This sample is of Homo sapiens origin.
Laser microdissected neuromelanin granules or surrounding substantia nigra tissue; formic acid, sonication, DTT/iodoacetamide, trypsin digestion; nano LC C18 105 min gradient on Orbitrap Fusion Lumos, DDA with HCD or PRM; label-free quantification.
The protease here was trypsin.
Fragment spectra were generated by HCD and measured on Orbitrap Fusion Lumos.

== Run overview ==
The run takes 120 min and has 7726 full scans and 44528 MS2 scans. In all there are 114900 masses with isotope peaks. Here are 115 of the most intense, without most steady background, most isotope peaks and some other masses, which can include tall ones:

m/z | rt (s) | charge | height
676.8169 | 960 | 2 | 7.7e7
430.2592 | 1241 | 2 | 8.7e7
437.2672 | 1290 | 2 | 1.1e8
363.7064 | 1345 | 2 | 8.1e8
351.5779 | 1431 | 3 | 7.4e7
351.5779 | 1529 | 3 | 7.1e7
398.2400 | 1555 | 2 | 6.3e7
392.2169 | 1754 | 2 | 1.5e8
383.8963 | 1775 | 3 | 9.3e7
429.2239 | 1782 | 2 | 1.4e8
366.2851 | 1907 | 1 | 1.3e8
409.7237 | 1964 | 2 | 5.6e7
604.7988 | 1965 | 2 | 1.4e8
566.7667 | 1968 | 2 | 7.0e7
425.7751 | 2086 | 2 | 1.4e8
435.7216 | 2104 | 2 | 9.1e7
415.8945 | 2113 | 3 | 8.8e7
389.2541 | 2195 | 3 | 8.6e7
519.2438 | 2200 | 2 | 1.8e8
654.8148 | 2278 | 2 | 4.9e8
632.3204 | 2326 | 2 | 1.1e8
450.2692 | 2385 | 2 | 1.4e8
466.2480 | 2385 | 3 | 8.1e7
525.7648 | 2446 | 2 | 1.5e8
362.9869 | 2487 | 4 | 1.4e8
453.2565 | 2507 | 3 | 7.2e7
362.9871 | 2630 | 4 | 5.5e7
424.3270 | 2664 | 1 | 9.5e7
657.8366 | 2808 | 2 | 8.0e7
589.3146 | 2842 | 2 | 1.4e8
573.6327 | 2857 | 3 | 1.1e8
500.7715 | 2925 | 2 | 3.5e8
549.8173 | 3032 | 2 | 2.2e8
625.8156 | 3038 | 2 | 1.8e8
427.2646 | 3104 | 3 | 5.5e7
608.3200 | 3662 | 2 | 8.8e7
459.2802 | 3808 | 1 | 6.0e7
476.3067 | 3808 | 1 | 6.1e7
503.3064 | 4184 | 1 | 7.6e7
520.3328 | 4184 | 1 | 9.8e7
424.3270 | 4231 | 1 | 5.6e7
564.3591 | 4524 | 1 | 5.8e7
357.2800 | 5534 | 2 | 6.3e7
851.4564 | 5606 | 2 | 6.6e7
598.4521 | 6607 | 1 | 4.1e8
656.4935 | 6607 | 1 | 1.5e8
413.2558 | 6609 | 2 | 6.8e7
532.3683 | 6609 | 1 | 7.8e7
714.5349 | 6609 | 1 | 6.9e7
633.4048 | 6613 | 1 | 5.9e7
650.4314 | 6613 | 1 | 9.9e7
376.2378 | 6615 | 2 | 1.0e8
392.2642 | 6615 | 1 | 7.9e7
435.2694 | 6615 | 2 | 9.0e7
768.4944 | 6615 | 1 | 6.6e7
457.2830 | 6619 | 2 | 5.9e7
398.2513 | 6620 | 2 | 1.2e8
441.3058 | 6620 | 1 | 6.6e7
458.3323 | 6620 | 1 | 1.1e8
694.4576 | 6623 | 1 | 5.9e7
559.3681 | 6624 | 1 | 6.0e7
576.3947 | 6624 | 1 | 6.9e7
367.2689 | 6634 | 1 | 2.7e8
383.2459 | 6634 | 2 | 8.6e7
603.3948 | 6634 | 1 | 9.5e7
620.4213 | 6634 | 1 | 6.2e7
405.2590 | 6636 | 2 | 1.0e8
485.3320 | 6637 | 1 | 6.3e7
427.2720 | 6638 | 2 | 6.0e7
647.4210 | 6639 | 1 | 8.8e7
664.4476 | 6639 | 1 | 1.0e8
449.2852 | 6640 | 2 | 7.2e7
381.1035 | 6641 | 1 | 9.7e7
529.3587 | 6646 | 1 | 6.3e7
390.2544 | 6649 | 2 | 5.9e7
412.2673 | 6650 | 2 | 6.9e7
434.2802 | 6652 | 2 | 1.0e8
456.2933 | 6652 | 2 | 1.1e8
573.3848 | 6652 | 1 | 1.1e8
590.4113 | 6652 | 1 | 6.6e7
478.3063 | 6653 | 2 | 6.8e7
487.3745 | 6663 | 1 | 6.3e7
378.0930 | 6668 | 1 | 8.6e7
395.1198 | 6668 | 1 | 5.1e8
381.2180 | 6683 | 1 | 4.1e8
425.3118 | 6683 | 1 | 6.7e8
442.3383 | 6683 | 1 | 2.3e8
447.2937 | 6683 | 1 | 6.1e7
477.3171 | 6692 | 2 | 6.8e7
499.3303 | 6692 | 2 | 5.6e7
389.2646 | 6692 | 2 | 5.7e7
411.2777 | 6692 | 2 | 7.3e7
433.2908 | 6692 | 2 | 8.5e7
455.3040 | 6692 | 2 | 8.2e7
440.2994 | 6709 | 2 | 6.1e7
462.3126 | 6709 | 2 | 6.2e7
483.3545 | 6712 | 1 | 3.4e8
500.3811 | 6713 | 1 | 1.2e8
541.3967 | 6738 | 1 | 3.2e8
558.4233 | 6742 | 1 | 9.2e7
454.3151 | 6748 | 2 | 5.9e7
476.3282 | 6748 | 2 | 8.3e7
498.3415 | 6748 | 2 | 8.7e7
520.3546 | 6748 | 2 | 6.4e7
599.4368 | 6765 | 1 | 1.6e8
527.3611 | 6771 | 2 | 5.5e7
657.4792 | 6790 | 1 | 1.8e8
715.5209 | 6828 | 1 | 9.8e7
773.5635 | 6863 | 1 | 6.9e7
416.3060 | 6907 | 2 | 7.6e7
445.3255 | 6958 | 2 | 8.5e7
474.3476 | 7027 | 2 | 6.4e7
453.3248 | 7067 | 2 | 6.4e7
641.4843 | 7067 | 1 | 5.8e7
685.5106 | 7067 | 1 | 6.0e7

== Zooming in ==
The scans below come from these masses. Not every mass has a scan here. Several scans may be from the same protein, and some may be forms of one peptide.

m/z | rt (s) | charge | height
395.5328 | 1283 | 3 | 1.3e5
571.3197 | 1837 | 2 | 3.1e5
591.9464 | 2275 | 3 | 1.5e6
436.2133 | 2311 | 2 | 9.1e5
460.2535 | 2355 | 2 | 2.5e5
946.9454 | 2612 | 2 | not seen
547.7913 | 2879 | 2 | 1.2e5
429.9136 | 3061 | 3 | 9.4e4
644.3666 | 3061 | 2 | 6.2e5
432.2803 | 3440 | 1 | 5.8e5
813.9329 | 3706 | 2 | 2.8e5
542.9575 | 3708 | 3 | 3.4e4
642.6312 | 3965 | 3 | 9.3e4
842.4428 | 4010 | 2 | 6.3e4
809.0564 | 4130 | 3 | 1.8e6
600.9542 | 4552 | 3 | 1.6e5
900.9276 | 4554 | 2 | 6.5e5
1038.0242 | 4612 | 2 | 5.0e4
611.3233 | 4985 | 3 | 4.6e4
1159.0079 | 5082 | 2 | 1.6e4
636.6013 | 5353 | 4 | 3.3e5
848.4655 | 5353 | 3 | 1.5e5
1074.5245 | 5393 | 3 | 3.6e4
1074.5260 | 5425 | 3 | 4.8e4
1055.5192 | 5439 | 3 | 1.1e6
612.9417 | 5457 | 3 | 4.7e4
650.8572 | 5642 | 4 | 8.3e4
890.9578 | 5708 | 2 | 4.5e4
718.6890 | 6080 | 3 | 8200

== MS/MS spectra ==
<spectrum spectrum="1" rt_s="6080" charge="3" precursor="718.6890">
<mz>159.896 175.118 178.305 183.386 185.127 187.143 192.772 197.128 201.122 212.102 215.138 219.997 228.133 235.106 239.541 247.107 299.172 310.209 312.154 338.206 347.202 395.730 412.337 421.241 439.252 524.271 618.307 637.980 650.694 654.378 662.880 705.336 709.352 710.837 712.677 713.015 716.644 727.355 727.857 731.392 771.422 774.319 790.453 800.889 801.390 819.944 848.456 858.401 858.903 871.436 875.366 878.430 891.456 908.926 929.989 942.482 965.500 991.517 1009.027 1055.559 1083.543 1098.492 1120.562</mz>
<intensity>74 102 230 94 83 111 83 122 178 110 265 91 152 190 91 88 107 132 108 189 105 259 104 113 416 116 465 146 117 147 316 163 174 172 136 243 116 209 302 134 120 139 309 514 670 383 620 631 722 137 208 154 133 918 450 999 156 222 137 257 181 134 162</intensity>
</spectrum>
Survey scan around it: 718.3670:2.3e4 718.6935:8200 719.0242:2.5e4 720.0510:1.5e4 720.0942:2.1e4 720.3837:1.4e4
Annotation: {"a2+": 197.13, "y2-NH3+": 201.12, "a3+": 310.21, "b3+": 338.21, "b4-H2O+": 421.24, "b4+": 439.25, "y6+": 618.31, "p-H2O+++": 712.68, "p-NH3+++": 713.02, "y13++": 727.36, "y13++ 13C": 727.86, "y7+": 731.39, "y14++": 800.89, "y14++ 13C": 801.39, "y15++": 858.40, "y15++ 13C": 858.90, "y16++": 908.93, "y9+": 942.48, "y10+": 1055.56}
Putative peptide: [Gln->pyro-Glu]-QLLTDFC[Carbamidomethyl]THLPNLPDSTAK
Match confidence: 0.90
Competing matches: none in contention

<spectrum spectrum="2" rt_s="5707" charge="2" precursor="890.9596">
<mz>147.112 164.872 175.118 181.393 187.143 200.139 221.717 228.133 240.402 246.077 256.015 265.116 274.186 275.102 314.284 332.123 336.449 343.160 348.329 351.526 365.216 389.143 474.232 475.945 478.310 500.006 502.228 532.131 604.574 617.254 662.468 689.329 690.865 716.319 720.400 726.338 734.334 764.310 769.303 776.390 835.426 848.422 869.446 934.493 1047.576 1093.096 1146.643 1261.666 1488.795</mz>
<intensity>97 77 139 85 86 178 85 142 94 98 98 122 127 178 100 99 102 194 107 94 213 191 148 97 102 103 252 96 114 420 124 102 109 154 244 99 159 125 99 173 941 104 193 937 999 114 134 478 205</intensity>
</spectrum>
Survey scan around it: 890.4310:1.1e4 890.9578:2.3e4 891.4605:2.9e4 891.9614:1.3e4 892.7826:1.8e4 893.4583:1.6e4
Annotation: {"y1+": 147.11, "internal-GGL": 228.13, "a2+": 265.12, "b2-H2O+": 275.10, "b3-H2O+": 332.12, "internal-GGLD": 343.16, "y3+": 365.22, "b4-H2O+": 389.14, "b5-H2O+": 502.23, "b6-H2O+": 617.25, "b7-H2O+": 716.32, "y7+": 720.40, "b7+": 734.33, "y8+": 835.43, "y9+": 934.49, "y10+": 1047.58, "y11+": 1146.64, "y12+": 1261.67, "y15+": 1488.80}
Putative peptide: EYGGLDVLVN[Deamidated]NAGIAFK
Match confidence: 0.95
Competing matches: none in contention

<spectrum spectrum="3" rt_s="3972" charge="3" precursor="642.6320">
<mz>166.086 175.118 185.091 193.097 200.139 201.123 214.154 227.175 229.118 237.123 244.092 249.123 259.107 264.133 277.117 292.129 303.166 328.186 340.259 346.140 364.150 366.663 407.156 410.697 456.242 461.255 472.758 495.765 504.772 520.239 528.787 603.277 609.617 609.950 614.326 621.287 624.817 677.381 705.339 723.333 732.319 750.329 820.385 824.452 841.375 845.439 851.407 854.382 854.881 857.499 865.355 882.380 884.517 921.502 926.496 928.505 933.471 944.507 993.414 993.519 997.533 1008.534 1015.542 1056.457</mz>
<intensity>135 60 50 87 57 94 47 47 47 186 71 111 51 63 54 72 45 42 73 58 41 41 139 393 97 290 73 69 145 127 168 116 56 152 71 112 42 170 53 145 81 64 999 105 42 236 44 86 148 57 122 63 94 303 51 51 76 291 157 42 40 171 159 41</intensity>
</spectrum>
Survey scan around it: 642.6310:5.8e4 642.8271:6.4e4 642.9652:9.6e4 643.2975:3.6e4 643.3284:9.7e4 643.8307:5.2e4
Annotation: {"a1+": 193.10, "a2+": 264.13, "b2+": 292.13, "b3+": 407.16, "y7++": 410.70, "b4+": 520.24, "b5-H2O+": 603.28, "b5+": 621.29, "y6+": 723.33, "b6-H2O+": 732.32, "b6+": 750.33, "y7+": 820.39, "b7+": 865.36, "y8+": 933.47, "b8+": 993.41}
Putative peptide: [Carbamidomethyl]-YADLTEDQLPSC[Carbamidomethyl]ESLK
Match confidence: 0.75
Competing matches: something else (prob. 0.25)

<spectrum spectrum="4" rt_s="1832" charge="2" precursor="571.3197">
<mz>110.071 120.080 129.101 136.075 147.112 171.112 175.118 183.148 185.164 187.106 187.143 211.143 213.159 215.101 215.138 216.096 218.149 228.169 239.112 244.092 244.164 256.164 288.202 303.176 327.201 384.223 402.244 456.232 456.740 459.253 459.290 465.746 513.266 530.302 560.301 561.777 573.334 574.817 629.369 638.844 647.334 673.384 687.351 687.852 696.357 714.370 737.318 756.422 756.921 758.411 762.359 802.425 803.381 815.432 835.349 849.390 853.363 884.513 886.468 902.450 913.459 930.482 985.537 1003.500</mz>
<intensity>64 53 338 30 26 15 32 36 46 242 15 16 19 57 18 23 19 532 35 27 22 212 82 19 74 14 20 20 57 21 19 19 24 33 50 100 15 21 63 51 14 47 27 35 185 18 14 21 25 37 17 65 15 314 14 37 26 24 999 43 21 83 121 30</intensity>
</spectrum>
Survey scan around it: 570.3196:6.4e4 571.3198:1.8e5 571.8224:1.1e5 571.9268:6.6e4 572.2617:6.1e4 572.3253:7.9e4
Annotation: {"a1+": 129.10, "internal-VA": 171.11, "y1+": 175.12, "a2+": 228.17, "b2+": 256.16, "y2+": 303.18, "b3+": 327.20, "b4+": 384.22, "y3+": 402.24, "b5+": 513.27, "y4+": 530.30, "y5+": 629.37, "y6+": 758.41, "y7+": 815.43, "y8+": 886.47, "y9+": 985.54}
Putative peptide: [Carbamidomethyl]-VVAGEVQVQR
Match confidence: 0.85
Competing matches: something else (prob. 0.15)

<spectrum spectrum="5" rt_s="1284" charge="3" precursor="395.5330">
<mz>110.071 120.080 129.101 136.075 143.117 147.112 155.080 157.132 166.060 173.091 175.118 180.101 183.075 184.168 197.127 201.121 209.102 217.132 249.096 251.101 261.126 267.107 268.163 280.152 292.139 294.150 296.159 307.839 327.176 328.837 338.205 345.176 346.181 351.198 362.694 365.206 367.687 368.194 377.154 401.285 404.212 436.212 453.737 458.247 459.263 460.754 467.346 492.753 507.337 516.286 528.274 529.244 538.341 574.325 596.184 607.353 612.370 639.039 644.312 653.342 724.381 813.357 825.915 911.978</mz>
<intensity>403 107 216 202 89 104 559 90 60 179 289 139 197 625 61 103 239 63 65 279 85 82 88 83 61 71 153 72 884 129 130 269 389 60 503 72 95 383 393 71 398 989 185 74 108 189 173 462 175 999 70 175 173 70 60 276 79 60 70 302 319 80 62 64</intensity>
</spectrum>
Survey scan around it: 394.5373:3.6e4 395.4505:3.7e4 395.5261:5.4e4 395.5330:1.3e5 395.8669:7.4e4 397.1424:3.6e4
Annotation: {"imm. H": 110.07, "a2+": 173.09, "y1+": 175.12, "b2-H2O+": 183.08, "internal-AH": 209.10, "internal-LM[Oxidation]": 261.13, "b3-H2O+": 296.16, "y6++": 327.18, "y9+++": 328.84, "y3+": 346.18, "y7++": 362.69, "y8-CH4SO++": 404.21, "y8++": 436.21, "y4+": 459.26, "y9-CH4SO++": 460.75, "y9++": 492.75, "y5+": 516.29, "y10++": 528.27, "y6+": 653.34, "y7+": 724.38}
Putative peptide: EALM[Oxidation]AHGLGNR
Match confidence: 0.99
Competing matches: none in contention

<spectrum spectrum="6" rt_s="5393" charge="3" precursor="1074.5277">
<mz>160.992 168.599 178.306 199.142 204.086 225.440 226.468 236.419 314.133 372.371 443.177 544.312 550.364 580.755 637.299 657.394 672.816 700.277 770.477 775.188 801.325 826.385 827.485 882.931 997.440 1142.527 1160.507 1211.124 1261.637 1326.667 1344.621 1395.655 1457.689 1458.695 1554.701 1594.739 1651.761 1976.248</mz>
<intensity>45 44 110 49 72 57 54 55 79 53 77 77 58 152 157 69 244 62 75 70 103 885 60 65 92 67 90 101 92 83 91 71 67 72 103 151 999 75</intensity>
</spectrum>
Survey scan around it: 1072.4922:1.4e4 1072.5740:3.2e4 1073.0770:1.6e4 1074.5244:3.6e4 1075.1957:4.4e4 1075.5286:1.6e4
Annotation: {"b3+": 314.13, "b4+": 443.18, "internal-PVYLA": 544.31, "internal-PVYLAL": 657.39, "b7+": 700.28, "b8+": 801.33, "y15++": 826.39, "y16++": 882.93, "b10+": 997.44, "b11+": 1160.51, "y22++": 1211.12, "y23++": 1261.64, "b13+": 1344.62, "b14+": 1457.69, "b14+ 13C": 1458.70, "y14+": 1554.70, "y15+": 1651.76}
Putative peptide: SPEEGAETPVYLALLPPDAEGPH[Carbamidomethyl]GQFVSEK
Match confidence: 0.20
Competing matches: SPEEGAETPVYLALLPPDAEGPHGQFVSE[Carbamidomethyl]K (prob. 0.05); SPEEGAETPVYLALLPPDAE[Carbamidomethyl]GPHGQFVSEK (prob. 0.05); SPEEGAETPVYLALLPPD[Carbamidomethyl]AEGPHGQFVSEK (prob. 0.05); something else (prob. 0.65)

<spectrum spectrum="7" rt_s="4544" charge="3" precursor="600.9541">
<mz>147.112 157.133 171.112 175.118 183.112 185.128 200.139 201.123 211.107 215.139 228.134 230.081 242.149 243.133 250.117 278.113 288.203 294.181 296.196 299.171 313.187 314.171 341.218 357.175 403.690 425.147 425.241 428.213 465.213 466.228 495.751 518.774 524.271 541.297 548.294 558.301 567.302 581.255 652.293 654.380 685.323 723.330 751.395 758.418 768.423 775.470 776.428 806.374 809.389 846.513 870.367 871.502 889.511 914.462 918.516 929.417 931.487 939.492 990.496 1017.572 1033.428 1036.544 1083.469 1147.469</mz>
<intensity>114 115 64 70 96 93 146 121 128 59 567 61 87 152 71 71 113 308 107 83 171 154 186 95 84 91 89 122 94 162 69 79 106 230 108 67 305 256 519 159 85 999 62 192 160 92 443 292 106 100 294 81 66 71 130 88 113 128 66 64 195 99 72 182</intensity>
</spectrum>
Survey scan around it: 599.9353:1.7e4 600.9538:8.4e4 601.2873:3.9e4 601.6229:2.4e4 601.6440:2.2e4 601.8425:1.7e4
Annotation: {"y1+": 147.11, "internal-AI-CO": 157.13, "internal-AI": 185.13, "a2+": 200.14, "b2-NH3+": 211.11, "internal-LE-CO": 215.14, "b2+": 228.13, "internal-LE": 243.13, "internal-NY-CO": 250.12, "internal-NY": 278.11, "y2+": 294.18, "internal-AIN": 299.17, "internal-LEA": 314.17, "b3+": 341.22, "internal-NLE": 357.18, "internal-NYM[Oxidation]": 425.15, "internal-NLEA": 428.21, "y4+": 466.23, "b5-NH3+": 524.27, "b5+": 541.30, "y5+": 581.26, "y6+": 652.29, "b6+": 654.38, "y7+": 723.33, "b7-NH3+": 751.40, "b7+": 768.42, "y8+": 870.37, "b8-NH3+": 914.46, "b8+": 931.49, "y9+": 1033.43, "y10-CH4SO+": 1083.47, "y10+": 1147.47}
Putative peptide: LNLEAINYM[Oxidation]AADGDFK
Match confidence: 0.99
Competing matches: none in contention

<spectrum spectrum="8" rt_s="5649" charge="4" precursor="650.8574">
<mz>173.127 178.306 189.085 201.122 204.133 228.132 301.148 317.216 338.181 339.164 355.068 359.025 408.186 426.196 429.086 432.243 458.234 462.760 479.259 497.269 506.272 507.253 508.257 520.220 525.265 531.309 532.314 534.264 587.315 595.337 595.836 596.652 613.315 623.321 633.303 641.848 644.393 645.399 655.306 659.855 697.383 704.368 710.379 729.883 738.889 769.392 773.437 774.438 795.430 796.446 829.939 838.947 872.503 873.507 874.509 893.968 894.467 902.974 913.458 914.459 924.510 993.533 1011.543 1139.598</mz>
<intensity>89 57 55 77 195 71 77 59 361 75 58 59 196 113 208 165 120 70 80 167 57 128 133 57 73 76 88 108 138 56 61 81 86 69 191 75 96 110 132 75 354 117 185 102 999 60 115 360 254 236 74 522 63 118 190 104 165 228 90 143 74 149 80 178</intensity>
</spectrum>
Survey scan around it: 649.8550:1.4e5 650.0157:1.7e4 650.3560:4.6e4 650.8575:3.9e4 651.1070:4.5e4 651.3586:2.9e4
Annotation: {"internal-VT-CO": 173.13, "internal-VT": 201.12, "internal-VQ": 228.13, "b2+": 301.15, "y2+": 338.18, "b8++": 462.76, "b4-H2O+": 479.26, "b4+": 497.27, "b9++": 506.27, "y10++": 595.34, "y10++ 13C": 595.84, "b12++": 641.85, "y11++": 659.86, "b6+": 697.38, "y12++": 710.38, "y13-H2O++": 729.88, "y13++": 738.89, "y14++": 795.43, "b7+": 796.45, "y15-H2O++": 829.94, "y15++": 838.95, "y16-H2O++": 893.97, "y16-NH3++": 894.47, "y16++": 902.97, "b8+": 924.51, "b9-H2O+": 993.53, "b9+": 1011.54}
Putative peptide: [Carbamidomethyl]-DKPVTVVQSIGTEVIGTLRPDYR
Match confidence: 0.30
Competing matches: DK[Carbamidomethyl]PVTVVQSIGTEVIGTLRPDYR (prob. 0.25); D[Carbamidomethyl]KPVTVVQSIGTEVIGTLRPDYR (prob. 0.20); something else (prob. 0.25)

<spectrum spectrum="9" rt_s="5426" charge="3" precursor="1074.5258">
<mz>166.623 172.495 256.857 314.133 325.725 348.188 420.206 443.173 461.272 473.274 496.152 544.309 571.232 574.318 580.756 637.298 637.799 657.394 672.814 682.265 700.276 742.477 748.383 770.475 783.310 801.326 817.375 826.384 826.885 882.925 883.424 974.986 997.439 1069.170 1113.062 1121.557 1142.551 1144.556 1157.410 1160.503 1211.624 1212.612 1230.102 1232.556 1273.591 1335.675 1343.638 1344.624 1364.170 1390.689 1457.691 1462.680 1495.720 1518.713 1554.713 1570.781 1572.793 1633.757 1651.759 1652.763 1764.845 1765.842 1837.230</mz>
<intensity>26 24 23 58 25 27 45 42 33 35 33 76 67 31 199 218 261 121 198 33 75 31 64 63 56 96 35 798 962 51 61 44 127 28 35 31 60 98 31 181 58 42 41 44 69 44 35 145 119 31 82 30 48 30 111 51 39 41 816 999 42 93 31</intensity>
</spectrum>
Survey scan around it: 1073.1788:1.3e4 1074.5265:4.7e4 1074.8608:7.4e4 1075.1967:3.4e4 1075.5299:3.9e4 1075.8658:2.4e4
Annotation: {"b3+": 314.13, "internal-YLA": 348.19, "y3+": 420.21, "b4+": 443.17, "internal-YLAL": 461.27, "internal-PVYL": 473.27, "internal-PVYLA": 544.31, "b6+": 571.23, "internal-PVYLAL": 657.39, "b7-H2O+": 682.27, "b7+": 700.28, "b8-H2O+": 783.31, "b8+": 801.33, "y15-H2O++": 817.38, "y15++": 826.38, "y15++ 13C": 826.89, "y16++": 882.93, "y16++ 13C": 883.42, "y18++": 974.99, "b10+": 997.44, "y20++": 1113.06, "y10+": 1142.55, "b11+": 1160.50, "b12+": 1273.59, "b26-NH3++": 1343.64, "b13+": 1344.62, "y14+": 1554.71, "b15+": 1570.78, "y15-H2O+": 1633.76, "y15+": 1651.76, "y15+ 13C": 1652.76, "y16+": 1764.85}
Putative peptide: SPEEGAETPVYLALLPPDAEGPHGQFVSE[Carbamidomethyl]K
Match confidence: 0.20
Competing matches: PSEEGAETPVYLALLPPDAEGPHGQFVSE[Carbamidomethyl]K (prob. 0.15); something else (prob. 0.65)

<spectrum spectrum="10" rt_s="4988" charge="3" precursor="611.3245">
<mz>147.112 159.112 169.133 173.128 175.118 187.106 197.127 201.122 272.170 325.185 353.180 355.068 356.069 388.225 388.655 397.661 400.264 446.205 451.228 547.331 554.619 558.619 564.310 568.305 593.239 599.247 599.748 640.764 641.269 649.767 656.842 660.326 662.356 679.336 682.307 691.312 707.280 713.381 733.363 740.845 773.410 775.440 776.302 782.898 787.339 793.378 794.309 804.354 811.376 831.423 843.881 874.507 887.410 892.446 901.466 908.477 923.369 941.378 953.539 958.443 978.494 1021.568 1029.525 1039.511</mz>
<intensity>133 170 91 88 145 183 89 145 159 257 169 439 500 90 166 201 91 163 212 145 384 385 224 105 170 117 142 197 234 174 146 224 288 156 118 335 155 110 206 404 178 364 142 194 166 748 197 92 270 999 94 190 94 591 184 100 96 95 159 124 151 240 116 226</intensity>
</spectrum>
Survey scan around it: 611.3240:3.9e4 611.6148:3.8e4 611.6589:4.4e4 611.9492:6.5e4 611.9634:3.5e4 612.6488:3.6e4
Annotation: {"y1+": 175.12, "y2+": 272.17, "y6++": 388.23, "y3+": 400.26, "y4+": 547.33, "y14+++": 554.62, "internal-PVDEEA": 641.27, "y5+": 662.36, "y12++": 733.36, "y6+": 775.44, "y13++": 782.90, "b7+": 811.38, "y14++": 831.42, "y7+": 874.51, "b8+": 958.44, "y8+": 1021.57, "b9-H2O+": 1039.51}
Putative peptide: [Carbamidomethyl]-IPVDEEAFVIDFKPR
Match confidence: 0.90
Competing matches: none in contention

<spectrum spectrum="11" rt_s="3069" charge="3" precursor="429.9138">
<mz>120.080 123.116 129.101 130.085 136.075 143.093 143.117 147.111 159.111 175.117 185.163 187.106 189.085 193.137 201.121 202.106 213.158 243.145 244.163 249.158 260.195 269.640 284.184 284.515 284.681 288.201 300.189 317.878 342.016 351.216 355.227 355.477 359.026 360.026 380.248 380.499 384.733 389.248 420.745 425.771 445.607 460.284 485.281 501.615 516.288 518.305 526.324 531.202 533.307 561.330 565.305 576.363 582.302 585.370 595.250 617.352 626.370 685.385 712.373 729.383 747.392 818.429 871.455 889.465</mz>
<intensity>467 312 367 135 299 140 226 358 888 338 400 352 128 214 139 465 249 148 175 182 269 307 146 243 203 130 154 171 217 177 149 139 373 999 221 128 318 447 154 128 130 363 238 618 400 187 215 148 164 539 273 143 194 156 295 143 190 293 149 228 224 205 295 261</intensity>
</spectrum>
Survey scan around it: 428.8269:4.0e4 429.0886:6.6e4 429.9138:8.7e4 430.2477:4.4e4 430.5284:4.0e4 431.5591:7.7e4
Annotation: {"a2+": 159.11, "y1+": 175.12, "b2+": 187.11, "y2+": 288.20, "b3+": 300.19, "y3+": 389.25, "y4+": 460.28, "y5+": 561.33, "y7-H2O+": 729.38, "y7+": 747.39, "y8+": 818.43, "y9-H2O+": 871.46, "y9+": 889.47}
Putative peptide: SVLVAAGETATLR
Match confidence: 0.99
Competing matches: none in contention

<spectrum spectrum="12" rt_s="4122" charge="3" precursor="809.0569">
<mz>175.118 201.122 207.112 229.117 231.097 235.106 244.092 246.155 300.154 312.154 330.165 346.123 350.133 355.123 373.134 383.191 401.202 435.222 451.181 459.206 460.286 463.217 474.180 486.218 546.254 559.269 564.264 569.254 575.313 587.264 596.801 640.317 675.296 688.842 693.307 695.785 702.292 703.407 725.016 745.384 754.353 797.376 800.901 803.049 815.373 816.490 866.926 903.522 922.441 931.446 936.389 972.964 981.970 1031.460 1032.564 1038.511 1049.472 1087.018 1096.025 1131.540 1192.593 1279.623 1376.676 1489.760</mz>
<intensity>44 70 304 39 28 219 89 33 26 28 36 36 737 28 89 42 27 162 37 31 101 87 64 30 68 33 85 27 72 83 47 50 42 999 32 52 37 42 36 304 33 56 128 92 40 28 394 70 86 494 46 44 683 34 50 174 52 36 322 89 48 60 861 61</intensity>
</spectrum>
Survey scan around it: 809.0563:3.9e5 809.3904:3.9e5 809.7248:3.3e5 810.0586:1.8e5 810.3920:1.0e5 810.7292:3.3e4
Annotation: {"y1+": 175.12, "internal-SL": 201.12, "a2+": 207.11, "internal-DL": 229.12, "internal-TE": 231.10, "b2+": 235.11, "internal-DQ": 244.09, "y2+": 246.16, "internal-ADL": 300.15, "internal-DLT-H2O": 312.15, "internal-DLT": 330.17, "internal-TED": 346.12, "b3+": 350.13, "internal-EDQ-H2O": 355.12, "internal-EDQ": 373.13, "internal-ADLT": 401.20, "a4+": 435.22, "internal-DLTE": 459.21, "y4+": 460.29, "b4+": 463.22, "internal-TEDQ": 474.18, "internal-EDQL": 486.22, "b5-H2O+": 546.25, "b5+": 564.26, "y5+": 575.31, "y10++": 596.80, "y11++": 640.32, "b6-H2O+": 675.30, "y12++": 688.84, "b6+": 693.31, "y6+": 703.41, "y13++": 745.38, "y14-NH3++": 800.90, "p-H2O+++": 803.05, "y7+": 816.49, "y15++": 866.93, "y8+": 903.52, "y16-H2O++": 922.44, "y16++": 931.45, "b8+": 936.39, "y17-H2O++": 972.96, "y17++": 981.97, "b9-H2O+": 1031.46, "y9+": 1032.56, "y18++": 1038.51, "b9+": 1049.47, "y19-H2O++": 1087.02, "y19++": 1096.03, "y20++": 1131.54, "y10+": 1192.59, "y11+": 1279.62, "y12+": 1376.68, "y13+": 1489.76}
Putative peptide: YADLTEDQLPSC[Carbamidomethyl]ESLKDTIAR
Match confidence: 0.99
Competing matches: none in contention

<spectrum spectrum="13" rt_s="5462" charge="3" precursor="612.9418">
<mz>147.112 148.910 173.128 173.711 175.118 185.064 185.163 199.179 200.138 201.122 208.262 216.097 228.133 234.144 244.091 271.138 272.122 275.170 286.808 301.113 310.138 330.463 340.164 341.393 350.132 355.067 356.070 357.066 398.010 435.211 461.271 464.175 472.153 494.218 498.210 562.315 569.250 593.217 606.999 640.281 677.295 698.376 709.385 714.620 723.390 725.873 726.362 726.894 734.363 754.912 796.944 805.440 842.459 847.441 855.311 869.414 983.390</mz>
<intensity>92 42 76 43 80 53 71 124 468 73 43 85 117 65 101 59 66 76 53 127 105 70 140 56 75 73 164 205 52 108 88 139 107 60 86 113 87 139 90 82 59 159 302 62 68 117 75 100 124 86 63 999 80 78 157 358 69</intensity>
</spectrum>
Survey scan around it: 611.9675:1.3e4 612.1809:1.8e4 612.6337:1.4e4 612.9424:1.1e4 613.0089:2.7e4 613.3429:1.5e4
Annotation: {"y1+": 147.11, "a2+": 216.10, "b2+": 244.09, "y2+": 275.17, "b3+": 301.11, "internal-GYE": 350.13, "y7++": 435.21, "y4+": 461.27, "b4+": 464.18, "y5+": 562.32, "b5+": 593.22, "y6+": 709.39, "b7+": 855.31, "y7+": 869.41}
Putative peptide: [Carbamidomethyl]-DAGYEFDIC[Carbamidomethyl]FTSVQK
Match confidence: 0.70
Competing matches: something else (prob. 0.30)

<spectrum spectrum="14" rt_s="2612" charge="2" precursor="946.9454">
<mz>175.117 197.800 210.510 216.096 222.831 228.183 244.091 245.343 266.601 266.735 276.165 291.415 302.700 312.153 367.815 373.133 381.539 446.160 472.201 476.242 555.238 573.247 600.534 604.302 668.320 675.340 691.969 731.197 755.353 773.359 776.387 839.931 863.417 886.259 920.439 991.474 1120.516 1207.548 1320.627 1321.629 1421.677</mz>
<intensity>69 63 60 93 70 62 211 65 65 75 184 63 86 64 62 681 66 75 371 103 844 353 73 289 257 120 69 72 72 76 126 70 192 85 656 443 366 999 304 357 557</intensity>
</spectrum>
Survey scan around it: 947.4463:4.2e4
Annotation: {"y1+": 175.12, "a2+": 216.10, "b2+": 244.09, "y2+": 276.17, "b3+": 373.13, "b4+": 472.20, "y4+": 476.24, "b5-H2O+": 555.24, "b5+": 573.25, "y6+": 604.30, "b6-H2O+": 668.32, "y7+": 675.34, "b7-H2O+": 755.35, "b7+": 773.36, "y8+": 776.39, "y9+": 863.42, "y10+": 920.44, "y11+": 991.47, "y12+": 1120.52, "y13+": 1207.55, "y14+": 1320.63, "y14+ 13C": 1321.63, "y15+": 1421.68}
Putative peptide: [Carbamidomethyl]-ADEVTLSEAGSTAGAAETR
Match confidence: 0.75
Competing matches: something else (prob. 0.25)

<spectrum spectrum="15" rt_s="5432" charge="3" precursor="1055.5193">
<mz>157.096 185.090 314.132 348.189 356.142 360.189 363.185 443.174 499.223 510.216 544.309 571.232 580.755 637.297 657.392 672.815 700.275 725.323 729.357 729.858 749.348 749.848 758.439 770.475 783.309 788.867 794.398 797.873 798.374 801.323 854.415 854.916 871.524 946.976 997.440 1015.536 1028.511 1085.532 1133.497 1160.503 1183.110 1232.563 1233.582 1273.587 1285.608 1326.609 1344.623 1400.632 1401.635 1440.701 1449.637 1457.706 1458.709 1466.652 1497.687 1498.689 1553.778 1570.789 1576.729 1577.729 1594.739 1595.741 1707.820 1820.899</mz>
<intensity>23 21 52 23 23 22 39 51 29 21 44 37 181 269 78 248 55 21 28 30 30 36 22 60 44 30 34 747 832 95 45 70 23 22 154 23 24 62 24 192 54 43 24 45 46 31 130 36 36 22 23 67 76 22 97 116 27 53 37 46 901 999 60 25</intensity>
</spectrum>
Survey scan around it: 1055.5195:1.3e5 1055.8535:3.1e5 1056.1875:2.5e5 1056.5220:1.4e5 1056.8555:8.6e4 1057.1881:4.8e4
Annotation: {"a2+": 157.10, "b2+": 185.09, "b3+": 314.13, "internal-YLA": 348.19, "y6-H2O++": 360.19, "y3+": 363.19, "b4+": 443.17, "internal-PPDAE": 510.22, "internal-PVYLA": 544.31, "b6+": 571.23, "internal-PVYLAL": 657.39, "b7+": 700.28, "y14++": 749.35, "y14++ 13C": 749.85, "b8-H2O+": 783.31, "y15-H2O++": 788.87, "y7+": 794.40, "y15++": 797.87, "y15++ 13C": 798.37, "b8+": 801.32, "y16++": 854.42, "y16++ 13C": 854.92, "b10+": 997.44, "y9+": 1028.51, "y10+": 1085.53, "b11+": 1160.50, "b12+": 1273.59, "y12+": 1285.61, "b13-H2O+": 1326.61, "b13+": 1344.62, "y13+": 1400.63, "y13+ 13C": 1401.64, "b14+": 1457.71, "b14+ 13C": 1458.71, "y14+": 1497.69, "y14+ 13C": 1498.69, "b15+": 1570.79, "y15-H2O+": 1576.73, "y15-H2O+ 13C": 1577.73, "y15+": 1594.74, "y15+ 13C": 1595.74, "y16+": 1707.82, "y17+": 1820.90}
Putative peptide: PSEEGAETPVYLALLPPDAEGPHGQFVSEK
Match confidence: 0.55
Competing matches: SPEEGAETPVYLALLPPDAEGPHGQFVSEK (prob. 0.20); something else (prob. 0.25)

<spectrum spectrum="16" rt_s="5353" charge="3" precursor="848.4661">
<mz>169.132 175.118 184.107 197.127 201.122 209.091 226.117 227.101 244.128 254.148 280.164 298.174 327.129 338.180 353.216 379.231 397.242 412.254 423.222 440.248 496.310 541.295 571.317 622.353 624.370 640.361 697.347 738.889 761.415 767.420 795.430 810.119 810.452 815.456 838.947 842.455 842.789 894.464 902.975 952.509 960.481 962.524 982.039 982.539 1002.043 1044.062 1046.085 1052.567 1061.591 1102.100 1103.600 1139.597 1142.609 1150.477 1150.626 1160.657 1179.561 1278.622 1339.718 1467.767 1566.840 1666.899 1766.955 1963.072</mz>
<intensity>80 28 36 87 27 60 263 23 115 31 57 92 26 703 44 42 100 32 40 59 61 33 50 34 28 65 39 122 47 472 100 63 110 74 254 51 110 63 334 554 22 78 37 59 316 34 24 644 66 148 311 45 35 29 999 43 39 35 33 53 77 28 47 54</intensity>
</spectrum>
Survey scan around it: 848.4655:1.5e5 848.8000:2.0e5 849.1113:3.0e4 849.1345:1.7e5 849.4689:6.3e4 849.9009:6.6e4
Annotation: {"internal-PV-CO": 169.13, "y1+": 175.12, "internal-PV": 197.13, "internal-VT": 201.12, "b2-H2O+": 226.12, "b2-NH3+": 227.10, "b2+": 244.13, "internal-PVT-H2O": 280.16, "internal-PVT": 298.17, "y2+": 338.18, "internal-PVTV": 397.24, "a4+": 412.25, "b4-NH3+": 423.22, "b4+": 440.25, "internal-PVTVV": 496.31, "b5+": 541.30, "b6-H2O+": 622.35, "internal-PVTVVQ": 624.37, "b6+": 640.36, "y13++": 738.89, "y21+++": 767.42, "y14++": 795.43, "y22+++": 810.12, "y22+++ 13C": 810.45, "y15++": 838.95, "p-H2O+++": 842.46, "p-NH3+++": 842.79, "y16-NH3++": 894.46, "y16++": 902.98, "y17++": 952.51, "y8-NH3+": 960.48, "y18++": 1002.04, "y19-NH3++": 1044.06, "b20++": 1046.09, "y19++": 1052.57, "y20++": 1102.10, "b21++": 1103.60, "y21++": 1150.63}
Putative peptide: DKPVTVVQSIGTEVIGTLRPDYR
Match confidence: 0.99
Competing matches: none in contention

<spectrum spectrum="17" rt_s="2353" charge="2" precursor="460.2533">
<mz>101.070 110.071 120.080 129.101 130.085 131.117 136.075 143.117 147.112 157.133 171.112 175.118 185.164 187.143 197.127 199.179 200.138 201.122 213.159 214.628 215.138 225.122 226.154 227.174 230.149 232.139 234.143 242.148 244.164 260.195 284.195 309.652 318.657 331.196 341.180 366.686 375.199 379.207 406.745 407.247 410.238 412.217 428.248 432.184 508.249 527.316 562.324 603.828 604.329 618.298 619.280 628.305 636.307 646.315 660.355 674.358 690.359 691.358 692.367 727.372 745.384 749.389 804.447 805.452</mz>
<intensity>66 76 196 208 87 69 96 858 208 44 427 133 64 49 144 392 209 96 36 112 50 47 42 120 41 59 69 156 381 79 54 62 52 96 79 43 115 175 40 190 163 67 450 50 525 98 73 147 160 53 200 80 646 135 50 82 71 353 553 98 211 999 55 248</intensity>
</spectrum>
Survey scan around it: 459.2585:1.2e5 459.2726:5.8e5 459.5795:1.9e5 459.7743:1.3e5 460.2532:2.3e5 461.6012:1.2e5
Annotation: {"imm. Q": 101.07, "imm. F": 120.08, "a2+": 143.12, "b2+": 171.11, "y1+": 175.12, "internal-VL-CO": 185.16, "internal-VL": 213.16, "y2+": 232.14, "internal-LQ": 242.15, "b3+": 284.20, "y5-H2O++": 309.65, "y5++": 318.66, "y6-NH3++": 366.69, "y6++": 375.20, "y3+": 379.21, "y4+": 508.25, "y5-H2O+": 618.30, "y5-NH3+": 619.28, "y5+": 636.31, "b7-H2O+": 727.37, "b7+": 745.38, "y6+": 749.39}
Putative peptide: AVLQEFGR
Match confidence: 0.99
Competing matches: none in contention

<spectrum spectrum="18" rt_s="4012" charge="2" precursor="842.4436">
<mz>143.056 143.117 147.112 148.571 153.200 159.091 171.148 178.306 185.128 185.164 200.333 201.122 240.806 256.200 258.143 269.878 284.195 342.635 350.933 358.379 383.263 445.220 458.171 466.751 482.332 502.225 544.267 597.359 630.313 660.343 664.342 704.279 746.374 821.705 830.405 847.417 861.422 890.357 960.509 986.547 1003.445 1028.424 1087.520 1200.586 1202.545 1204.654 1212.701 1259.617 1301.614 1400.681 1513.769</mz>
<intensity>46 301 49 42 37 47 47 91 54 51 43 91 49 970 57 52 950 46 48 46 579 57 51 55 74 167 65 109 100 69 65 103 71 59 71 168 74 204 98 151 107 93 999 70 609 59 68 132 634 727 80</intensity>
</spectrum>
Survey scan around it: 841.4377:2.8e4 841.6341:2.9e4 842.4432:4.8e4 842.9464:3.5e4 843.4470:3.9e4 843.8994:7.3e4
Annotation: {"a1+": 143.12, "y1+": 147.11, "a2+": 256.20, "y2-NH3+": 258.14, "b2+": 284.20, "b3+": 383.26, "b4+": 482.33, "y9++": 544.27, "b5+": 597.36, "y7+": 861.42, "y9+": 1087.52, "y10+": 1202.55, "y11+": 1301.61, "y12+": 1400.68, "y13+": 1513.77}
Putative peptide: [Carbamidomethyl]-LLVVDPETDEQLQK
Match confidence: 0.75
Competing matches: something else (prob. 0.25)

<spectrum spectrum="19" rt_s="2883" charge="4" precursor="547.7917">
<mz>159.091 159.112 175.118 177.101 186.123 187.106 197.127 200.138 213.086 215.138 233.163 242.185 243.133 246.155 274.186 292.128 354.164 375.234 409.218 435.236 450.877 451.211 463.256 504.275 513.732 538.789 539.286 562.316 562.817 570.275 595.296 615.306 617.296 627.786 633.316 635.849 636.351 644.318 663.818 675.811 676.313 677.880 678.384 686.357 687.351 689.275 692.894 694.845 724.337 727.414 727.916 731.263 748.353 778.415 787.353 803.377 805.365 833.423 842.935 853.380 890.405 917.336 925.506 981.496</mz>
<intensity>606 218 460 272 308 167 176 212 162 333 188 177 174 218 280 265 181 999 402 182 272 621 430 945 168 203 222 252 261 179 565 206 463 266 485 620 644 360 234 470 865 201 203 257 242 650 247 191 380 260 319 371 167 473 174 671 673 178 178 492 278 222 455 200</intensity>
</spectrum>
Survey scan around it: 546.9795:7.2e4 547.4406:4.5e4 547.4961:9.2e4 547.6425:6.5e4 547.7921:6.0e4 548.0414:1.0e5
Annotation: {"y1+": 175.12, "y2+": 274.19, "y3+": 375.23, "y8-NH3++": 451.21, "y4+": 504.28, "b9++": 562.32, "b9++ 13C": 562.82, "y5-H2O+": 615.31, "y5+": 633.32, "b10++": 635.85, "b10++ 13C": 636.35, "b13++": 778.42, "y7-H2O+": 787.35, "y7+": 805.37, "b14++": 842.94}
Putative peptide: [Carbamidomethyl]-NLKPIKPM[Oxidation]QFLGDEETVR
Match confidence: 0.70
Competing matches: something else (prob. 0.30)

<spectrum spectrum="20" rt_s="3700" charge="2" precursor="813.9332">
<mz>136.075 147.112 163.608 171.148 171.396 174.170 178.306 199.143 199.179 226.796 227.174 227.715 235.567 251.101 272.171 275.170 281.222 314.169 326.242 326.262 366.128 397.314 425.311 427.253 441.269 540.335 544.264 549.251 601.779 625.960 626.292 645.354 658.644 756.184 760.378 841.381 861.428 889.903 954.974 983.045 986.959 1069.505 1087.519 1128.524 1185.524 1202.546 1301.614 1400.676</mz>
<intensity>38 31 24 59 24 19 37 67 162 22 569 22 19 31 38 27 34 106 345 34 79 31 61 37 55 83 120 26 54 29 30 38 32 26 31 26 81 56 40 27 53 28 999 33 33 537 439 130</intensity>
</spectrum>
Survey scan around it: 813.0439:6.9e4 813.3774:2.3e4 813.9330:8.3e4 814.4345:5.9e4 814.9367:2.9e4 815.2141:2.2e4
Annotation: {"y1+": 147.11, "internal-VV-CO": 171.15, "internal-VV": 199.14, "a2+": 199.18, "b2+": 227.17, "y2+": 275.17, "internal-VVD": 314.17, "b3+": 326.24, "a4+": 397.31, "b4+": 425.31, "internal-LVVD": 427.25, "b5+": 540.34, "y9++": 544.26, "y10++": 601.78, "y5+": 645.35, "y6+": 760.38, "y7+": 861.43, "y9-H2O+": 1069.51, "y9+": 1087.52, "y10-NH3+": 1185.52, "y10+": 1202.55, "y11+": 1301.61, "y12+": 1400.68}
Putative peptide: LLVVDPETDEQLQK
Match confidence: 0.99
Competing matches: none in contention

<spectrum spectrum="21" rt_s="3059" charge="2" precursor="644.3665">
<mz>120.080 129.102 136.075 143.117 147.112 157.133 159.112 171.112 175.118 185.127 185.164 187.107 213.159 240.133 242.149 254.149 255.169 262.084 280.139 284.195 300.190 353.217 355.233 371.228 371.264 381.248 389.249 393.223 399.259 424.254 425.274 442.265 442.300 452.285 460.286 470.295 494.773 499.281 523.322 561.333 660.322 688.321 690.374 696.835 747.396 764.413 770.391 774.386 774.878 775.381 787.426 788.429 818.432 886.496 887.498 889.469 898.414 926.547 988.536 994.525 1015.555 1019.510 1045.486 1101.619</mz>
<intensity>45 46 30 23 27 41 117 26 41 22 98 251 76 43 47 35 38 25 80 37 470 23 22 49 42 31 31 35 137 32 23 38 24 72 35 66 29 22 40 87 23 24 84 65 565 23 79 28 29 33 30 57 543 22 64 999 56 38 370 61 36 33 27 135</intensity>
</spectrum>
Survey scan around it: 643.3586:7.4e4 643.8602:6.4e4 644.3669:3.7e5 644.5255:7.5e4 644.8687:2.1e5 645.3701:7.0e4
Same neutral mass as scan 11, at another charge and at about the same time. The peaks in common include that scan's b3+, y1+, y3+, y4+, y5+, y7+, y8+ and y9+.
Annotation: {"internal-VA-CO": 143.12, "a2+": 159.11, "internal-VA": 171.11, "y1+": 175.12, "internal-VL-CO": 185.16, "b2+": 187.11, "internal-VL": 213.16, "internal-VAA": 242.15, "internal-LVA": 284.20, "b3+": 300.19, "internal-LVAA": 355.23, "a4+": 371.26, "b4-H2O+": 381.25, "y3+": 389.25, "b4+": 399.26, "a5+": 442.30, "b5-H2O+": 452.29, "y4+": 460.29, "b5+": 470.30, "y10++": 494.77, "b6-H2O+": 523.32, "y5+": 561.33, "y6+": 690.37, "y7+": 747.40, "y8+": 818.43, "y9+": 889.47, "y10+": 988.54, "y11+": 1101.62}
Putative peptide: SVLVAAGETATLR
Match confidence: 0.99
Competing matches: none in contention

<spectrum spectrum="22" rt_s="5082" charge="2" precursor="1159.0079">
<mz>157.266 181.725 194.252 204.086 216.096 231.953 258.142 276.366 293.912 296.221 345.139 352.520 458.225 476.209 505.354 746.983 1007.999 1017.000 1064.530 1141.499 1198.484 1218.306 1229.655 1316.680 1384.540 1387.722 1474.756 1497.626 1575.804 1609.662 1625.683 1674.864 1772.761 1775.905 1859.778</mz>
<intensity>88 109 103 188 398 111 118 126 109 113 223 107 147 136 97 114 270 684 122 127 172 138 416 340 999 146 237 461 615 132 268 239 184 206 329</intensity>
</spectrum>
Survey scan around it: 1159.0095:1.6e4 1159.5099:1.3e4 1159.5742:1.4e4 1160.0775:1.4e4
Annotation: {"b2+": 216.10, "b3+": 345.14, "b4+": 458.23, "y4+": 476.21, "y10+": 1198.48, "y12+": 1384.54, "y13+": 1497.63, "y14+": 1625.68, "y15+": 1772.76, "y16+": 1859.78}
Putative peptide: NTEISFQLGEEFDETTADDR
Match confidence: 0.90
Competing matches: none in contention
Probable co-eluting peptide: GEVPC[Carbamidomethyl]TVTSASPLEEATLSELK (2+), giving y11+ 1229.66, y12+ 1316.68, y13+ 1387.72, y14+ 1474.76, y15+ 1575.80, y16+ 1674.86

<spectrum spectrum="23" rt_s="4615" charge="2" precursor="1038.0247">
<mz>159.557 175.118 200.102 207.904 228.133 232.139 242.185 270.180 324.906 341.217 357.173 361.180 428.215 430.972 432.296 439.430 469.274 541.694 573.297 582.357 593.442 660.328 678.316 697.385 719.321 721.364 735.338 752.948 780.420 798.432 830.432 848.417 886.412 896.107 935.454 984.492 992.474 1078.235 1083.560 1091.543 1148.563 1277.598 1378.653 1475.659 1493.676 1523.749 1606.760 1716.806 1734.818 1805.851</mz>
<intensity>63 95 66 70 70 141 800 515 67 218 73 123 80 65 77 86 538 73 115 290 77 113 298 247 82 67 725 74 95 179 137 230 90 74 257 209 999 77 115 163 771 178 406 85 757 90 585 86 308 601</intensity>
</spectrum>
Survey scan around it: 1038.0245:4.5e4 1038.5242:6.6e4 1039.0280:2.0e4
Annotation: {"y1+": 175.12, "internal-AQ": 200.10, "y2+": 232.14, "a2+": 242.19, "b2+": 270.18, "b3+": 341.22, "internal-QLD": 357.17, "y3+": 361.18, "b4+": 469.27, "b5+": 582.36, "y6+": 678.32, "b6+": 697.39, "y7+": 735.34, "b7-H2O+": 780.42, "b7+": 798.43, "y8+": 848.42, "y9+": 935.45, "b9+": 984.49, "y10+": 992.47, "b10+": 1083.56, "y11+": 1091.54, "y12+": 1148.56, "y13+": 1277.60, "y14+": 1378.65, "y15-H2O+": 1475.66, "y15+": 1493.68, "y16+": 1606.76, "y17-H2O+": 1716.81, "y17+": 1734.82, "y18+": 1805.85}
Putative peptide: [Carbamidomethyl]-LVAQLDTEGVGSLGPGYEGR
Match confidence: 0.65
Competing matches: something else (prob. 0.35)

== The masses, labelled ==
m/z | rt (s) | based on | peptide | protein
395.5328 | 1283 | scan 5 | EALM[Oxidation]AHGLGNR | ALAD
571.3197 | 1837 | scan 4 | [Carbamidomethyl]-VVAGEVQVQR | IGSF8
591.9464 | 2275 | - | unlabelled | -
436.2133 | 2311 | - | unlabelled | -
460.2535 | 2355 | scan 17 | AVLQEFGR | DHRS7
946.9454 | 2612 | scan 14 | [Carbamidomethyl]-ADEVTLSEAGSTAGAAETR (uncertain) | PALM, if the peptide is right
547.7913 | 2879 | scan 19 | [Carbamidomethyl]-NLKPIKPM[Oxidation]QFLGDEETVR (uncertain) | PGAM1, if the peptide is right
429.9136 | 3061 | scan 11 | SVLVAAGETATLR | SIRPA
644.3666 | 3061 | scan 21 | SVLVAAGETATLR | SIRPA
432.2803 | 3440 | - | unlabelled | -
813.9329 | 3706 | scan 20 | LLVVDPETDEQLQK | NHERF1
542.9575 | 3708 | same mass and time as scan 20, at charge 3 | LLVVDPETDEQLQK | NHERF1
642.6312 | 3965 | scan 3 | [Carbamidomethyl]-YADLTEDQLPSC[Carbamidomethyl]ESLK (uncertain) | PGAM1, if the peptide is right
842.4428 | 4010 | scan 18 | [Carbamidomethyl]-LLVVDPETDEQLQK (uncertain) | NHERF1, if the peptide is right
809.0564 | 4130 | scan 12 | YADLTEDQLPSC[Carbamidomethyl]ESLKDTIAR | PGAM1
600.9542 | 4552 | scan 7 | LNLEAINYM[Oxidation]AADGDFK | LGALS1
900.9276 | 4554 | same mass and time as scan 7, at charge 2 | LNLEAINYM[Oxidation]AADGDFK | LGALS1
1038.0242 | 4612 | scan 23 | [Carbamidomethyl]-LVAQLDTEGVGSLGPGYEGR (uncertain) | IGSF8, if the peptide is right
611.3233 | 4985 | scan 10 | [Carbamidomethyl]-IPVDEEAFVIDFKPR | PAM
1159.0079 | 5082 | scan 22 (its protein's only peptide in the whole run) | NTEISFQLGEEFDETTADDR | FABP7 (rests on one peptide)
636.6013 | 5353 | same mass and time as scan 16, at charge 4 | DKPVTVVQSIGTEVIGTLRPDYR | HEPACAM
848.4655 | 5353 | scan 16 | DKPVTVVQSIGTEVIGTLRPDYR | HEPACAM
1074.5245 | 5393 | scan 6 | SPEEGAETPVYLALLPPDAEGPH[Carbamidomethyl]GQFVSEK (only a guess) | CBR1, if the peptide is right
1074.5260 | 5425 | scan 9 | SPEEGAETPVYLALLPPDAEGPHGQFVSE[Carbamidomethyl]K (only a guess) | CBR1, if the peptide is right
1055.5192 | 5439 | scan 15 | PSEEGAETPVYLALLPPDAEGPHGQFVSEK (uncertain) | -
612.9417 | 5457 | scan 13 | [Carbamidomethyl]-DAGYEFDIC[Carbamidomethyl]FTSVQK (uncertain) | PGAM1, if the peptide is right
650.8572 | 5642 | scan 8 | [Carbamidomethyl]-DKPVTVVQSIGTEVIGTLRPDYR (only a guess) | HEPACAM, if the peptide is right
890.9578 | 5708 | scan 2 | EYGGLDVLVN[Deamidated]NAGIAFK | CBR1
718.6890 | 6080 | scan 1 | [Gln->pyro-Glu]-QLLTDFC[Carbamidomethyl]THLPNLPDSTAK | COPS4